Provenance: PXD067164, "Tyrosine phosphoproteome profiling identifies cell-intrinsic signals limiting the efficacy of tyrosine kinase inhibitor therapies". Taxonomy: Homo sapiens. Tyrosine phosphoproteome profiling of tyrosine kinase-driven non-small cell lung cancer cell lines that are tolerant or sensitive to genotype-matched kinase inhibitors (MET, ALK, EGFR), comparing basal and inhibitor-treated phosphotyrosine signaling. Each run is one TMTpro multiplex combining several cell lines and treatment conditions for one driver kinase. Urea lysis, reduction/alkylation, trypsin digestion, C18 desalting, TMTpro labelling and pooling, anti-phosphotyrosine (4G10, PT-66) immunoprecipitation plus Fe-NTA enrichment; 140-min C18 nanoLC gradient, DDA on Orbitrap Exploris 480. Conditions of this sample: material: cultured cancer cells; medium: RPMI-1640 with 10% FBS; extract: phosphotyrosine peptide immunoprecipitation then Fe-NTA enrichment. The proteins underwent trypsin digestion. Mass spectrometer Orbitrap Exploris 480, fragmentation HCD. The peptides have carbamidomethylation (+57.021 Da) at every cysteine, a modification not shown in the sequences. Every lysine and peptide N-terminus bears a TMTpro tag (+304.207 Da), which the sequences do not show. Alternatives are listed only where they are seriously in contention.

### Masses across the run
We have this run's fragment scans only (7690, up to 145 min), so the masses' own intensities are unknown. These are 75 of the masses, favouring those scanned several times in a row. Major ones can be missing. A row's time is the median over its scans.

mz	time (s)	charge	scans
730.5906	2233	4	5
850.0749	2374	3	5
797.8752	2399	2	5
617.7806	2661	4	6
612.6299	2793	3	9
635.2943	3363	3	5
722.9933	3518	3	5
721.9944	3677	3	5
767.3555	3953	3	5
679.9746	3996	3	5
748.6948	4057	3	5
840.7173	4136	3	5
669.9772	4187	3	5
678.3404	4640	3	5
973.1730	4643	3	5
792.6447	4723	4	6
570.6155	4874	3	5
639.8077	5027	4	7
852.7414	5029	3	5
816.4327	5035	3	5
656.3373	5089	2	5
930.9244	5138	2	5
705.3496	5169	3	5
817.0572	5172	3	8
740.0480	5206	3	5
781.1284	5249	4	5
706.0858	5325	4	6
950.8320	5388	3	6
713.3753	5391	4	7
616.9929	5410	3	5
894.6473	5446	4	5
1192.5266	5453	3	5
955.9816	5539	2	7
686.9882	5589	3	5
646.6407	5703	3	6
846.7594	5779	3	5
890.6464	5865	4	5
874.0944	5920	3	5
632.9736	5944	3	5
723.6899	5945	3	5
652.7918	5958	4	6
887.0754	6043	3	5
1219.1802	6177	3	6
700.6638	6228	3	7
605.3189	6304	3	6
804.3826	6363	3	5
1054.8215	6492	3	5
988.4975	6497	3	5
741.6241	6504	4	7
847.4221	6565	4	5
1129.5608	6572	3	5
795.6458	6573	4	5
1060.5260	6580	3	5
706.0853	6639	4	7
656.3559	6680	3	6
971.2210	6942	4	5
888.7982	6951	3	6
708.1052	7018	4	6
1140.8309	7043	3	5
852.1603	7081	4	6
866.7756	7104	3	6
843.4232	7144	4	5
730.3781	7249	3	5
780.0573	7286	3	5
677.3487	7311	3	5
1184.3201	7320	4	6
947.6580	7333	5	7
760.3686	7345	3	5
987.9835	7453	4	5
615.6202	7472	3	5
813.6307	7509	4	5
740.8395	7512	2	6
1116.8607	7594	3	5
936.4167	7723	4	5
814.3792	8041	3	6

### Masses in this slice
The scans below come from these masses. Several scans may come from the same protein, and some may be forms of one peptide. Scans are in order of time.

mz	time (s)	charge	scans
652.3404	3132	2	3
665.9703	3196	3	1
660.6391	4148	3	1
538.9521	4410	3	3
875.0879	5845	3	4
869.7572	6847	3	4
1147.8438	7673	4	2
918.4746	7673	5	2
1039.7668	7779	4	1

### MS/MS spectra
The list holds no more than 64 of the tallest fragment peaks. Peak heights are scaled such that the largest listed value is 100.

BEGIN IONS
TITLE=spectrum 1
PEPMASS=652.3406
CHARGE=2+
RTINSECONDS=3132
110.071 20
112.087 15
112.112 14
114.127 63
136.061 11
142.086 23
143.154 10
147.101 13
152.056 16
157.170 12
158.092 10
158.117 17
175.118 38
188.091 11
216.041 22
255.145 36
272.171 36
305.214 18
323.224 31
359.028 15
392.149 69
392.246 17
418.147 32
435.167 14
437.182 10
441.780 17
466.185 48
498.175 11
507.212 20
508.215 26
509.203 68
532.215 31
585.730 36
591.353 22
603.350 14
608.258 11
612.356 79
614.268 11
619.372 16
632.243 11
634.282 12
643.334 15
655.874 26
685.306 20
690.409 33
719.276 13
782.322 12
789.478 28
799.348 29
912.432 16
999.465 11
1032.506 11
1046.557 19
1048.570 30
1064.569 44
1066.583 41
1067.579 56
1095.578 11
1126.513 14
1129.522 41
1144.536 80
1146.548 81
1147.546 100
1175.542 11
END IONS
Labelled peaks: 175.118 (y1) | 272.171 (y2) | 614.268 (y4) | 685.306 (y5) | 799.348 (y6) | 912.432 (y7) | 392.246 (b1) | 619.372 (b3) | 690.409 (b4) | 789.478 (b5) | 1032.506 (b6) | 158.092 (y1-NH3) | 255.145 (y2-NH3) | 498.175 (y3-NH3) | 782.322 (y6-NH3) | 603.350 (p-H3PO4^2) | 643.334 (p-H2O^2) | 112.087 (immonium R-NH3) | 216.041 (immonium Y(ph)) | 305.214 (whole tag)
ID: SLNAVY(ph)PR
P(correct): 99%
Protein: 2'-5'-oligoadenylate synthase 3 (OAS3, Q9Y6K5)

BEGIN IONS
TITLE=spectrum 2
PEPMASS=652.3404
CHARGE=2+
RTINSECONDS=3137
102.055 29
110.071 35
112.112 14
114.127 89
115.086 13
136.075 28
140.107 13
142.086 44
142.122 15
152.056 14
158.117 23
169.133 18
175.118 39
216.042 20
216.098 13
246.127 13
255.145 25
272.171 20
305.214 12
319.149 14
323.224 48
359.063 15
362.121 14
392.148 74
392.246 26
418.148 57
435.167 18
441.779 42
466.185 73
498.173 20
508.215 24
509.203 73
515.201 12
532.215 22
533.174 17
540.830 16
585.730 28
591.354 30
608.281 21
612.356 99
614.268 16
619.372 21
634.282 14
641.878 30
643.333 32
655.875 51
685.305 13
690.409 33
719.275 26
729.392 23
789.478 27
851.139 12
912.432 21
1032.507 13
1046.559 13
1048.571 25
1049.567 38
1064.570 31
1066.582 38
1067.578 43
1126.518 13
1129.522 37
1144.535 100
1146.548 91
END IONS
Same precursor as scan 1 and at about the same time. Shared peaks include scan 1's b4, b5, b6, y1, y2, y4, y5 and y7.
Labelled peaks: 175.118 (y1) | 272.171 (y2) | 515.201 (y3) | 614.268 (y4) | 685.305 (y5) | 912.432 (y7) | 392.246 (b1) | 619.372 (b3) | 690.409 (b4) | 789.478 (b5) | 1032.507 (b6) | 255.145 (y2-NH3) | 498.173 (y3-NH3) | 643.333 (p-H2O^2) | 136.075 (immonium Y) | 216.042 (immonium Y(ph)) | 305.214 (whole tag)
ID: SLNAVY(ph)PR
P(correct): 99%
Protein: 2'-5'-oligoadenylate synthase 3 (OAS3, Q9Y6K5)

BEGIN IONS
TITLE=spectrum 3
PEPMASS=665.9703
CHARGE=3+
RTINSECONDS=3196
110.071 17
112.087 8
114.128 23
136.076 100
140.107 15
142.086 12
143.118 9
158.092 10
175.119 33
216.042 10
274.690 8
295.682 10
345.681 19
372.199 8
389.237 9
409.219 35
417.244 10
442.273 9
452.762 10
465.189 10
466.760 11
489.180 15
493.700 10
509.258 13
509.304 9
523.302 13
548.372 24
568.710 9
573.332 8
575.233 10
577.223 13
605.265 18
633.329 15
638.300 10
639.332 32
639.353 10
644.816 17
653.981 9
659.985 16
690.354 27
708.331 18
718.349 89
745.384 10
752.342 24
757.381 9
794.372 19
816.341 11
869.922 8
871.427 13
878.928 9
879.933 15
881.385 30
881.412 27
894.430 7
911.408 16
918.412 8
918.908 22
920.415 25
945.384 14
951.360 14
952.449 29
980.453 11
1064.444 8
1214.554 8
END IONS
Labelled peaks: 175.119 (y1) | 816.341 (y6) | 945.384 (y7) | 605.265 (b2) | 718.349 (b3) | 881.412 (b4) | 952.449 (b5) | 158.092 (y1-NH3) | 372.199 (y3-CH4SO) | 509.258 (y4-CH4SO) | 638.300 (y5-CH4SO) | 752.342 (y6-CH4SO) | 881.385 (y7-CH4SO) | 980.453 (y8-CH4SO) | 1214.554 (y10-CH4SO) | 690.354 (a3) | 110.071 (immonium H) | 112.087 (immonium R-NH3) | 136.076 (immonium Y) | 216.042 (immonium Y(ph))
ID: Y(ph)GIYAVENEHM(ox)NR
P(correct): 99%
Protein: Vesicle transport through interaction with t-SNAREs homolog 1B (VTI1B, Q9UEU0)

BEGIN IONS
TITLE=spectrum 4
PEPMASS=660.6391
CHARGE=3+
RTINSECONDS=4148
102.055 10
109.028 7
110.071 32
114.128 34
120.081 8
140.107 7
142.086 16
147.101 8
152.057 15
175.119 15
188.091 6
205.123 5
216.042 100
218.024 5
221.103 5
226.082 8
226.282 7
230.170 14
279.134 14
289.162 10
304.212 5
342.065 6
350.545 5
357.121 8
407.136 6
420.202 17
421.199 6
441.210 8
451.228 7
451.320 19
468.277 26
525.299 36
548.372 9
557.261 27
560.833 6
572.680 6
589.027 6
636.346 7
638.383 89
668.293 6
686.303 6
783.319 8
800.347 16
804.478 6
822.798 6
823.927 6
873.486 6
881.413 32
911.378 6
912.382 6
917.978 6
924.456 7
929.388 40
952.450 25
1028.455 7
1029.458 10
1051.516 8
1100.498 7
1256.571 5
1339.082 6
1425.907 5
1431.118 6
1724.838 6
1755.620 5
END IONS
Compared with scan 3, the neutral mass is about 15.99 Da lighter. Shared peaks include that scan's b4, b5 and y1. Moved by the same mass: that scan's y6 to 800.347, y7 to 929.388.
Labelled peaks: 175.119 (y1) | 289.162 (y2) | 420.202 (y3) | 557.261 (y4) | 279.134 (y4^2) | 686.303 (y5) | 800.347 (y6) | 929.388 (y7) | 1028.455 (y8) | 468.277 (b1) | 525.299 (b2) | 638.383 (b3) | 881.413 (b4) | 952.450 (b5) | 1051.516 (b6) | 668.293 (y5-H2O) | 783.319 (y6-NH3) | 911.378 (y7-H2O) | 924.456 (a5) | 357.121 (int. IY(ph)) | 102.055 (immonium E) | 110.071 (immonium H) | 216.042 (immonium Y(ph)) | 912.382 (y7-H2O M+1)
ID: YGIY(ph)AVENEHMNR
P(correct): 99%
Protein: Vesicle transport through interaction with t-SNAREs homolog 1B (VTI1B, Q9UEU0)

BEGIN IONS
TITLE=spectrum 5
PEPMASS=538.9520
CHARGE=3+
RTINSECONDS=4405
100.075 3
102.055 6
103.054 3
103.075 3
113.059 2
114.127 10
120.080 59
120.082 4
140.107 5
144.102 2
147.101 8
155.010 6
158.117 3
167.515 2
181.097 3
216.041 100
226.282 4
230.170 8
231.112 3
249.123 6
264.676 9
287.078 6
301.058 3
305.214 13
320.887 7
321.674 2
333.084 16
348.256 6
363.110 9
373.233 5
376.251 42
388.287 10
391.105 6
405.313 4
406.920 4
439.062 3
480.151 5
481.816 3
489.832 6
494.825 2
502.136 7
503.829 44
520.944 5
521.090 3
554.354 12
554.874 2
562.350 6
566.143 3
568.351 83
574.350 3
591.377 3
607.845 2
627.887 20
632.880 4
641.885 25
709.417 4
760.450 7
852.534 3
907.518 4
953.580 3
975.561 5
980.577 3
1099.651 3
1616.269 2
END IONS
Labelled peaks: 333.084 (y2) | 480.151 (y3) | 376.251 (b1) | 574.350 (b3) | 503.829 (b4^2) | 568.351 (b5^2) | 641.885 (b6^2) | 494.825 (b4-H2O^2) | 632.880 (b6-H2O^2) | 348.256 (a1) | 363.110 (int. FY(ph)-CO) | 391.105 (int. FY(ph)) | 562.350 (int. KE) | 709.417 (int. KEF) | 760.450 (int. PTKE) | 907.518 (int. PTKEF) | 102.055 (immonium E) | 120.080 (immonium F) | 216.041 (immonium Y(ph)) | 305.214 (whole tag)
ID: APTKEFY(ph)A
P(correct): 99%
Protein: Syndecan-2 (SDC2, P34741)

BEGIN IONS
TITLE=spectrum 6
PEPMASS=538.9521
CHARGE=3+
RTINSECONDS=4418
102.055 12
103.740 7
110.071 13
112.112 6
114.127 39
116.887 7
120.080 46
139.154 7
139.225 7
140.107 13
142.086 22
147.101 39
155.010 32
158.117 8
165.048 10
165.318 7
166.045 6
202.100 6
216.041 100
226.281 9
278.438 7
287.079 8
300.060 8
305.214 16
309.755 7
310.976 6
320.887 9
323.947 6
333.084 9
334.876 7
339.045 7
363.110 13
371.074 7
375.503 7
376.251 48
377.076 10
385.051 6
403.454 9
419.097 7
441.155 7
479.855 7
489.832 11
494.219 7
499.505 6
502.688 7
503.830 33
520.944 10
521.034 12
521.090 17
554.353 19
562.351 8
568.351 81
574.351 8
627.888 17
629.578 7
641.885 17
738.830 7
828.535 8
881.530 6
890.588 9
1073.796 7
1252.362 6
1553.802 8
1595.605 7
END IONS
Same precursor as scan 5 and at about the same time. Shared peaks include that scan's b1, b3, b4^2, b5^2, b6^2 and y2.
Labelled peaks: 333.084 (y2) | 376.251 (b1) | 574.351 (b3) | 503.830 (b4^2) | 568.351 (b5^2) | 641.885 (b6^2) | 102.055 (immonium E) | 120.080 (immonium F) | 216.041 (immonium Y(ph)) | 305.214 (whole tag)
ID: APTKEFY(ph)A
P(correct): 99%
Protein: Syndecan-2 (SDC2, P34741)

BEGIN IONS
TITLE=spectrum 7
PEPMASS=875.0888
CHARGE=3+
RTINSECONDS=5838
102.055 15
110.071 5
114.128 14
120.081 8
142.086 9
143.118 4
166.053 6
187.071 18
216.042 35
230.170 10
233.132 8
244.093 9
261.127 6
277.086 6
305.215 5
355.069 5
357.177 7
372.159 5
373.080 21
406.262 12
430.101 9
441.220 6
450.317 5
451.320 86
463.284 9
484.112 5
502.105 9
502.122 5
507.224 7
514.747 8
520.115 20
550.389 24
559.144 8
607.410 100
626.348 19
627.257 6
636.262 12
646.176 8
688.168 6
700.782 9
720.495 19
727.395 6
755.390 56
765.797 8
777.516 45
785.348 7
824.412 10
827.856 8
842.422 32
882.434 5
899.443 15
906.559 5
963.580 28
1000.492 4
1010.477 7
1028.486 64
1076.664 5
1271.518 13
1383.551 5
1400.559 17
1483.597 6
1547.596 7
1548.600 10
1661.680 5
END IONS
Labelled peaks: 451.320 (y1) | 550.389 (y2) | 607.410 (y3) | 720.495 (y4) | 777.516 (y5) | 906.559 (y6) | 963.580 (y7) | 1076.664 (y8) | 406.262 (b1) | 463.284 (b2) | 626.348 (b3) | 755.390 (b4) | 842.422 (b5) | 899.443 (b6) | 1028.486 (b7) | 1271.518 (b8) | 1400.559 (b9) | 1547.596 (b10) | 824.412 (b5-H2O) | 1010.477 (b7-H2O) | 1483.597 (b10-CH4SO) | 727.395 (a4) | 1000.492 (a7) | 187.071 (int. GE) | 233.132 (int. M(ox)L-CO) | 244.093 (int. GEG) | 261.127 (int. M(ox)L) | 277.086 (int. EM(ox)) | 355.069 (int. EY(ph)-H2O) | 357.177 (int. LGEG) | 373.080 (int. EY(ph)) | 430.101 (int. GEY(ph)) | 484.112 (int. EY(ph)E-H2O) | 502.105 (int. Y(ph)EM(ox)-H2O) | 502.122 (int. EY(ph)E) | 520.115 (int. Y(ph)EM(ox)) | 559.144 (int. GEY(ph)E) | 102.055 (immonium E) | 216.042 (immonium Y(ph)) | 305.215 (whole tag) | 1548.600 (b10 M+1)
ID: TGYESGEY(ph)EM(ox)LGEGLGVK
P(correct): 99%
Protein: Dynactin subunit 2 (DCTN2, Q13561)

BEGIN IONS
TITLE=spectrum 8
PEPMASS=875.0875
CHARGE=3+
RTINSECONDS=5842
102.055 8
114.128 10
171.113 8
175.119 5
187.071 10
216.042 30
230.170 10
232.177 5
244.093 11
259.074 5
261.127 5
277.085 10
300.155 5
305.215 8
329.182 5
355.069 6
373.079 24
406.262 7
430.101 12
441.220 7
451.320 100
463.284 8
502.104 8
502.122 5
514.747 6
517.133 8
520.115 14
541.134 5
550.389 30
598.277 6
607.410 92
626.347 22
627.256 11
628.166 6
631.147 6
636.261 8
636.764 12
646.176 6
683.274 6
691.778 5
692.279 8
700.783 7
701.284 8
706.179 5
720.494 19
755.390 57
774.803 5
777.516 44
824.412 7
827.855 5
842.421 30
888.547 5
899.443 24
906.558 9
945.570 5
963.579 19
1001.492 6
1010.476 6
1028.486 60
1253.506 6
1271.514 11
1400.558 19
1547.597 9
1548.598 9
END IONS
Same precursor as scan 7 and at about the same time. Shared peaks include scan 7's b10, y1, y2, y3, y4, y5, y6 and y7.
Labelled peaks: 451.320 (y1) | 550.389 (y2) | 607.410 (y3) | 720.494 (y4) | 777.516 (y5) | 906.558 (y6) | 963.579 (y7) | 406.262 (b1) | 463.284 (b2) | 626.347 (b3) | 755.390 (b4) | 842.421 (b5) | 899.443 (b6) | 1028.486 (b7) | 1271.514 (b8) | 1400.558 (b9) | 1547.597 (b10) | 888.547 (y6-H2O) | 945.570 (y7-H2O) | 824.412 (b5-H2O) | 1010.476 (b7-H2O) | 1253.506 (b8-H2O) | 171.113 (int. LG) | 187.071 (int. GE) | 244.093 (int. GEG) | 259.074 (int. EM(ox)-H2O) | 261.127 (int. M(ox)L) | 277.085 (int. EM(ox)) | 300.155 (int. LGE) | 355.069 (int. EY(ph)-H2O) | 373.079 (int. EY(ph)) | 430.101 (int. GEY(ph)) | 502.104 (int. Y(ph)EM(ox)-H2O) | 502.122 (int. EY(ph)E) | 517.133 (int. SGEY(ph)) | 520.115 (int. Y(ph)EM(ox)) | 102.055 (immonium E) | 216.042 (immonium Y(ph)) | 305.215 (whole tag) | 1548.598 (b10 M+1)
ID: TGYESGEY(ph)EM(ox)LGEGLGVK
P(correct): 99%
Protein: Dynactin subunit 2 (DCTN2, Q13561)

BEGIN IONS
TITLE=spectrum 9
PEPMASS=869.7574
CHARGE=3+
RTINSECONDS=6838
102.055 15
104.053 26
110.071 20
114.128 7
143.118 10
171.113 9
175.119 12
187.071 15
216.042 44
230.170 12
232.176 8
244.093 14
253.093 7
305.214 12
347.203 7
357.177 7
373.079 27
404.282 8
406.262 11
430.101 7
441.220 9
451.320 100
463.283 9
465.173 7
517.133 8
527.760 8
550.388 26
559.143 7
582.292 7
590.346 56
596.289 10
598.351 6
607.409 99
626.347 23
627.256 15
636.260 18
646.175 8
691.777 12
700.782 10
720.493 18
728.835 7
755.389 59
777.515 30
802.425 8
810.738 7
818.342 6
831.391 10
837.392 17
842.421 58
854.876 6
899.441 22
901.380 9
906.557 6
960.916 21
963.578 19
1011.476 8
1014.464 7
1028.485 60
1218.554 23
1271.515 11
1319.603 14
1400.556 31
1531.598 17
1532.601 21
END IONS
Compared with scan 8, the neutral mass is about 15.99 Da lighter. Shared peaks include that scan's b9, y1, y2, y3, y4, y5, y6 and y7. Moved by the same mass: that scan's b10 to 1531.598.
Labelled peaks: 451.320 (y1) | 550.388 (y2) | 607.409 (y3) | 720.493 (y4) | 777.515 (y5) | 906.557 (y6) | 963.578 (y7) | 406.262 (b1) | 463.283 (b2) | 626.347 (b3) | 755.389 (b4) | 842.421 (b5) | 899.441 (b6) | 1028.485 (b7) | 1271.515 (b8) | 1400.556 (b9) | 1531.598 (b10) | 598.351 (a3) | 143.118 (int. LG-CO) | 171.113 (int. LG) | 187.071 (int. GE) | 244.093 (int. GEG) | 357.177 (int. LGEG) | 373.079 (int. EY(ph)) | 430.101 (int. GEY(ph)) | 517.133 (int. SGEY(ph)) | 559.143 (int. GEY(ph)E) | 102.055 (immonium E) | 104.053 (immonium M) | 216.042 (immonium Y(ph)) | 305.214 (whole tag) | 1532.601 (b10 M+1)
ID: TGYESGEY(ph)EMLGEGLGVK
P(correct): 99%
Protein: Dynactin subunit 2 (DCTN2, Q13561)

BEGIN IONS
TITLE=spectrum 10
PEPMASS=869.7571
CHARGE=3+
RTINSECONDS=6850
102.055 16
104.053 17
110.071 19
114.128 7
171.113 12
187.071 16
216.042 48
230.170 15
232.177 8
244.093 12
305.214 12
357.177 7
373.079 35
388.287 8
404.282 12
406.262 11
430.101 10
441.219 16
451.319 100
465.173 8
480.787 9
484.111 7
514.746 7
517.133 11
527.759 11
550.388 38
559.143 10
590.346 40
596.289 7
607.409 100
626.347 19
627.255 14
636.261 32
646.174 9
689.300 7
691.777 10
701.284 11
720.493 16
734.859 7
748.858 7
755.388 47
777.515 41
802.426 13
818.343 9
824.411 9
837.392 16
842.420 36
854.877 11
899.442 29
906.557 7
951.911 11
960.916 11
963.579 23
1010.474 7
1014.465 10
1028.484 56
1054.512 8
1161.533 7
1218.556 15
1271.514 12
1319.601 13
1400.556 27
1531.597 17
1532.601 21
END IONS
The same precursor as scan 9 and at about the same time. Shared peaks include scan 9's b10, y1, y2, y3, y4, y5, y6 and y7.
Labelled peaks: 451.319 (y1) | 550.388 (y2) | 607.409 (y3) | 720.493 (y4) | 777.515 (y5) | 906.557 (y6) | 963.579 (y7) | 406.262 (b1) | 626.347 (b3) | 755.388 (b4) | 842.420 (b5) | 899.442 (b6) | 1028.484 (b7) | 1271.514 (b8) | 1400.556 (b9) | 1531.597 (b10) | 824.411 (b5-H2O) | 1010.474 (b7-H2O) | 171.113 (int. LG) | 187.071 (int. GE) | 244.093 (int. GEG) | 357.177 (int. LGEG) | 373.079 (int. EY(ph)) | 430.101 (int. GEY(ph)) | 517.133 (int. SGEY(ph)) | 559.143 (int. GEY(ph)E) | 102.055 (immonium E) | 104.053 (immonium M) | 216.042 (immonium Y(ph)) | 305.214 (whole tag) | 1532.601 (b10 M+1)
ID: TGYESGEY(ph)EMLGEGLGVK
P(correct): 99%
Protein: Dynactin subunit 2 (DCTN2, Q13561)

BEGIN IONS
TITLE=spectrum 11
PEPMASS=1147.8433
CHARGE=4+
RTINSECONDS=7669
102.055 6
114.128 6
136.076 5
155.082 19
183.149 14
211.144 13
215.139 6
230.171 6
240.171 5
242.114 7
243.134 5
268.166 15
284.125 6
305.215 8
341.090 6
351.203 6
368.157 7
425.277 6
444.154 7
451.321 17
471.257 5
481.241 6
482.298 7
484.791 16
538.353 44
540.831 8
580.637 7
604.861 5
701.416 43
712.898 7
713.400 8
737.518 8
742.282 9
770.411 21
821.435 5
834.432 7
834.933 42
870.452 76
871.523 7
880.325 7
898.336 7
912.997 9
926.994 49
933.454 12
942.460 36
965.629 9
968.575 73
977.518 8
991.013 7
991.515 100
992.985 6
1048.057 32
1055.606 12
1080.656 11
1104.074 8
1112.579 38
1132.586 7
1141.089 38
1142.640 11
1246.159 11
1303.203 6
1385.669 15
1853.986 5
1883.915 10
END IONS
Labelled peaks: 451.321 (y1) | 538.353 (y2) | 701.416 (y3) | 871.523 (y5) | 968.575 (y6) | 484.791 (y6^2) | 1055.606 (y7) | 1142.640 (y8) | 1385.669 (y9) | 1883.915 (y15) | 942.460 (y15^2) | 992.985 (y16^2) | 737.518 (b1) | 965.629 (b3) | 1080.656 (b4) | 540.831 (b4^2) | 604.861 (b5^2) | 712.898 (b7^2) | 770.411 (b8^2) | 834.933 (b9^2) | 870.452 (b10^2) | 926.994 (b11^2) | 991.515 (b12^2) | 1048.057 (b13^2) | 1112.579 (b14^2) | 1141.089 (b15^2) | 1246.159 (b17^2) | 933.454 (y15-H2O^2) | 1104.074 (b14-NH3^2) | 1132.586 (b15-NH3^2) | 155.082 (int. GP) | 183.149 (int. PL-CO) | 211.144 (int. PL) | 215.139 (int. IT) | 242.114 (int. PGS) | 243.134 (int. LE) | 268.166 (int. GPL) | 284.125 (int. EGP) | 425.277 (int. PLIT) | 444.154 (int. SIY(ph)) | 102.055 (immonium E) | 136.076 (immonium Y) | 305.215 (whole tag) | 713.400 (b7^2 M+1)
ID: KLDDQSEDEALELEGPLITPGSGSIY(ph)SSPGLYSK
P(correct): 99%
Protein: Fermitin family homolog 2 (FERMT2, Q96AC1)

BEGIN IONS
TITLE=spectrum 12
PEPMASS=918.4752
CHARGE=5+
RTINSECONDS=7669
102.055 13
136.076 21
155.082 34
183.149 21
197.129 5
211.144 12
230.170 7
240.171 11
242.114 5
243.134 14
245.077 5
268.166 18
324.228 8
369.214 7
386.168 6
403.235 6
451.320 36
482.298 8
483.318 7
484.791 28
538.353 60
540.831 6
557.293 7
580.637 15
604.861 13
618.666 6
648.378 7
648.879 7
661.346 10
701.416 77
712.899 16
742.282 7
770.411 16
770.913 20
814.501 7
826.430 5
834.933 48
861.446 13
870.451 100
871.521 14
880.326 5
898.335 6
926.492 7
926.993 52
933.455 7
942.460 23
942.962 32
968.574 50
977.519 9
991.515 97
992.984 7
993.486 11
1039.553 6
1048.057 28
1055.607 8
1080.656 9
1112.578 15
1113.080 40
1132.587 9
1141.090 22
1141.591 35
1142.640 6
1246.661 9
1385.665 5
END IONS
Same neutral mass as scan 11, in a different charge state and at about the same time. Shared peaks include scan 11's y5, y6, y6^2, y7, y8, y9, y15^2 and y16^2.
Labelled peaks: 451.320 (y1) | 538.353 (y2) | 701.416 (y3) | 814.501 (y4) | 871.521 (y5) | 968.574 (y6) | 484.791 (y6^2) | 1055.607 (y7) | 1142.640 (y8) | 1385.665 (y9) | 942.460 (y15^2) | 992.984 (y16^2) | 483.318 (b3^2) | 1080.656 (b4) | 540.831 (b4^2) | 604.861 (b5^2) | 648.378 (b6^2) | 712.899 (b7^2) | 770.411 (b8^2) | 834.933 (b9^2) | 870.451 (b10^2) | 926.993 (b11^2) | 991.515 (b12^2) | 1048.057 (b13^2) | 1112.578 (b14^2) | 1141.090 (b15^2) | 933.455 (y15-H2O^2) | 861.446 (b10-H2O^2) | 1039.553 (b13-NH3^2) | 155.082 (int. GP) | 183.149 (int. PL-CO) | 211.144 (int. PL) | 242.114 (int. PGS) | 243.134 (int. LE) | 245.077 (int. ED) | 268.166 (int. GPL) | 324.228 (int. PLI) | 369.214 (int. ITPG) | 386.168 (int. PGSGS) | 102.055 (immonium E) | 136.076 (immonium Y) | 648.879 (b6^2 M+1) | 770.913 (b8^2 M+1) | 942.962 (y15^2 M+1) | 993.486 (y16^2 M+1) | 1113.080 (b14^2 M+1) | 1141.591 (b15^2 M+1)
ID: KLDDQSEDEALELEGPLITPGSGSIY(ph)SSPGLYSK
P(correct): 99%
Protein: Fermitin family homolog 2 (FERMT2, Q96AC1)

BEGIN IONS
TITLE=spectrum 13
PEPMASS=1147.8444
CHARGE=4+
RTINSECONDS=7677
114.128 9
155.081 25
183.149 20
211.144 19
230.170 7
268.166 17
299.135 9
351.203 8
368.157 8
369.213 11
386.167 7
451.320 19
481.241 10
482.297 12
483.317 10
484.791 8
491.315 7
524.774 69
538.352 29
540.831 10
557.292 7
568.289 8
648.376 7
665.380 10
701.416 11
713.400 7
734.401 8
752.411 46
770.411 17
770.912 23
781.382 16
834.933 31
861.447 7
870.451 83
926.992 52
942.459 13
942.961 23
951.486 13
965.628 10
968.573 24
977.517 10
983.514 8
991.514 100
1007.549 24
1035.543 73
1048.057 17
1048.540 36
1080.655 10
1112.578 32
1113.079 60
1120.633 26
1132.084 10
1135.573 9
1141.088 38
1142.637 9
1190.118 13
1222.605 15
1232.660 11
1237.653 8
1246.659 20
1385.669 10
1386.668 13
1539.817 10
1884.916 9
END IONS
Same precursor as scan 11 and at about the same time. A modification may sit on another residue here, which would move the fragments between the two sites. Recurring here: scan 11's b12^2, b13^2, b14^2, b15^2, y1, y2, y9 and y15^2.
Labelled peaks: 451.320 (y1) | 538.352 (y2) | 781.382 (y3) | 951.486 (y5) | 1048.540 (y6) | 524.774 (y6^2) | 1135.573 (y7) | 568.289 (y7^2) | 1222.605 (y8) | 1385.669 (y9) | 942.459 (y15^2) | 965.628 (b3) | 483.317 (b3^2) | 1080.655 (b4) | 540.831 (b4^2) | 648.376 (b6^2) | 1539.817 (b8) | 770.411 (b8^2) | 834.933 (b9^2) | 870.451 (b10^2) | 926.992 (b11^2) | 991.514 (b12^2) | 1048.057 (b13^2) | 1112.578 (b14^2) | 1141.088 (b15^2) | 861.447 (b10-H2O^2) | 1132.084 (b15-H2O^2) | 1237.653 (b17-NH3^2) | 155.081 (int. GP) | 183.149 (int. PL-CO) | 211.144 (int. PL) | 268.166 (int. GPL) | 299.135 (int. PGSG) | 369.213 (int. ITPG) | 386.167 (int. PGSGS) | 770.912 (b8^2 M+1) | 942.961 (y15^2 M+1) | 1113.079 (b14^2 M+1) | 1386.668 (y9 M+1)
ID: KLDDQSEDEALELEGPLITPGSGSIYSSPGLY(ph)SK
P(correct): 99%
Protein: Fermitin family homolog 2 (FERMT2, Q96AC1)

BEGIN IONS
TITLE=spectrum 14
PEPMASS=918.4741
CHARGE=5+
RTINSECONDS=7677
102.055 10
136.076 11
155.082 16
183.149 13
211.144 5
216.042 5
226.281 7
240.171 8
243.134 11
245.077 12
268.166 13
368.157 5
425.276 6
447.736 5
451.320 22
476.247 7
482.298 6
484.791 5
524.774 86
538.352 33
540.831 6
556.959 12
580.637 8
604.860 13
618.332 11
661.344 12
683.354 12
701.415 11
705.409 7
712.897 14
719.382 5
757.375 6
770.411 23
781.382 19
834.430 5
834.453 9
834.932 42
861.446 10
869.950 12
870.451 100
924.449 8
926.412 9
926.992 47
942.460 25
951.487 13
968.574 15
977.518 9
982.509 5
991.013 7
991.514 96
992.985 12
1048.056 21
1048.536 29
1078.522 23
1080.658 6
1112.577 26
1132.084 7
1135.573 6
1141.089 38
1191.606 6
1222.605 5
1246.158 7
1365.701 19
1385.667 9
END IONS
Same precursor as scan 12 and at about the same time. A modification may sit on another residue here, which would move the fragments between the two sites. Shared peaks include that scan's b13^2, b14^2, b15^2, y1, y2, y9, y15^2 and y16^2.
Labelled peaks: 451.320 (y1) | 538.352 (y2) | 781.382 (y3) | 447.736 (y4^2) | 951.487 (y5) | 476.247 (y5^2) | 1048.536 (y6) | 524.774 (y6^2) | 1135.573 (y7) | 1222.605 (y8) | 1385.667 (y9) | 942.460 (y15^2) | 992.985 (y16^2) | 1080.658 (b4) | 540.831 (b4^2) | 604.860 (b5^2) | 712.897 (b7^2) | 770.411 (b8^2) | 834.932 (b9^2) | 870.451 (b10^2) | 926.992 (b11^2) | 991.514 (b12^2) | 1048.056 (b13^2) | 1112.577 (b14^2) | 1141.089 (b15^2) | 1246.158 (b17^2) | 861.446 (b10-H2O^2) | 982.509 (b12-H2O^2) | 1132.084 (b15-H2O^2) | 155.082 (int. GP) | 183.149 (int. PL-CO) | 211.144 (int. PL) | 243.134 (int. LE) | 245.077 (int. ED) | 268.166 (int. GPL) | 425.276 (int. PLIT) | 102.055 (immonium E) | 136.076 (immonium Y) | 216.042 (immonium Y(ph))
ID: KLDDQSEDEALELEGPLITPGSGSIYSSPGLY(ph)SK
P(correct): 99%
Protein: Fermitin family homolog 2 (FERMT2, Q96AC1)

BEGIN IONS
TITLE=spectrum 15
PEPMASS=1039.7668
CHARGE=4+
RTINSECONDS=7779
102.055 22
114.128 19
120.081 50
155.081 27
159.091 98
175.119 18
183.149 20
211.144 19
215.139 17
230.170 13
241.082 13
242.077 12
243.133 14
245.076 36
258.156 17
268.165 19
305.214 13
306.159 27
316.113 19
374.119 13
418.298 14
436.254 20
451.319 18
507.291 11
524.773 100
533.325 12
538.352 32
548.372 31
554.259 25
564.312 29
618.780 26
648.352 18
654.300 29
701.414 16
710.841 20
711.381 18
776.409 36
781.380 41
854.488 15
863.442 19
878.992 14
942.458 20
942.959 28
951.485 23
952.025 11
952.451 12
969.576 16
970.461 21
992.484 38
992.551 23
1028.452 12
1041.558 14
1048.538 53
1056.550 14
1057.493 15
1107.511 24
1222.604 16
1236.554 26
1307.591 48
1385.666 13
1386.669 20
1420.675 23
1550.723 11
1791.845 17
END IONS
Compared with scan 14, this peptide measures about 432.30 Da lighter. Shared peaks include scan 14's y2, y3, y5, y6, y6^2, y8, y9 and y15^2. Moved by the same mass: scan 14's b4 to 648.352 (b3 here).
Labelled peaks: 451.319 (y1) | 538.352 (y2) | 781.380 (y3) | 951.485 (y5) | 1048.538 (y6) | 524.773 (y6^2) | 1222.604 (y8) | 1385.666 (y9) | 942.458 (y15^2) | 418.298 (b1) | 533.325 (b2) | 648.352 (b3) | 776.409 (b4) | 863.442 (b5) | 992.484 (b6) | 1107.511 (b7) | 1236.554 (b8) | 1307.591 (b9) | 1420.675 (b10) | 1791.845 (b13) | 268.165 (int. GPL) | 316.113 (int. DEA) | 374.119 (int. EDE) | 102.055 (immonium E) | 305.214 (whole tag) | 942.959 (y15^2 M+1) | 1386.669 (y9 M+1)
ID: LDDQSEDEALELEGPLITPGSGSIYSSPGLY(ph)SK
P(correct): 99%
Protein: Fermitin family homolog 2 (FERMT2, Q96AC1)

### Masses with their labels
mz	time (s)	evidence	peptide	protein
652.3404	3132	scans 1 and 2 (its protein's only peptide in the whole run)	SLNAVY(ph)PR	OAS3 (rests on one peptide)
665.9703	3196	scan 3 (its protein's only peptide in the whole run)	Y(ph)GIYAVENEHM(ox)NR	VTI1B (rests on one peptide)
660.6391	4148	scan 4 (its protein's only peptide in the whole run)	YGIY(ph)AVENEHMNR	VTI1B (rests on one peptide)
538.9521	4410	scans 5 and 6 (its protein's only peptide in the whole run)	APTKEFY(ph)A	SDC2 (rests on one peptide)
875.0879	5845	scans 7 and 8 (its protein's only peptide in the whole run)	TGYESGEY(ph)EM(ox)LGEGLGVK	DCTN2 (rests on one peptide)
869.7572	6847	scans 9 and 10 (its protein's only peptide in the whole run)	TGYESGEY(ph)EMLGEGLGVK	DCTN2 (rests on one peptide)
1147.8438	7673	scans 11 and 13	KLDDQSEDEALELEGPLITPGSGSIY(ph)SSPGLYSK	FERMT2
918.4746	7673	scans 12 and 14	KLDDQSEDEALELEGPLITPGSGSIYSSPGLY(ph)SK	FERMT2
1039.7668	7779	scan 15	LDDQSEDEALELEGPLITPGSGSIYSSPGLY(ph)SK	FERMT2

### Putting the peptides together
- Scans 11, 12, 13, 14 and 15: 2 peptides of Fermitin family homolog 2 (FERMT2, Q96AC1). These scans cover residues 154-187 of its 680 residues.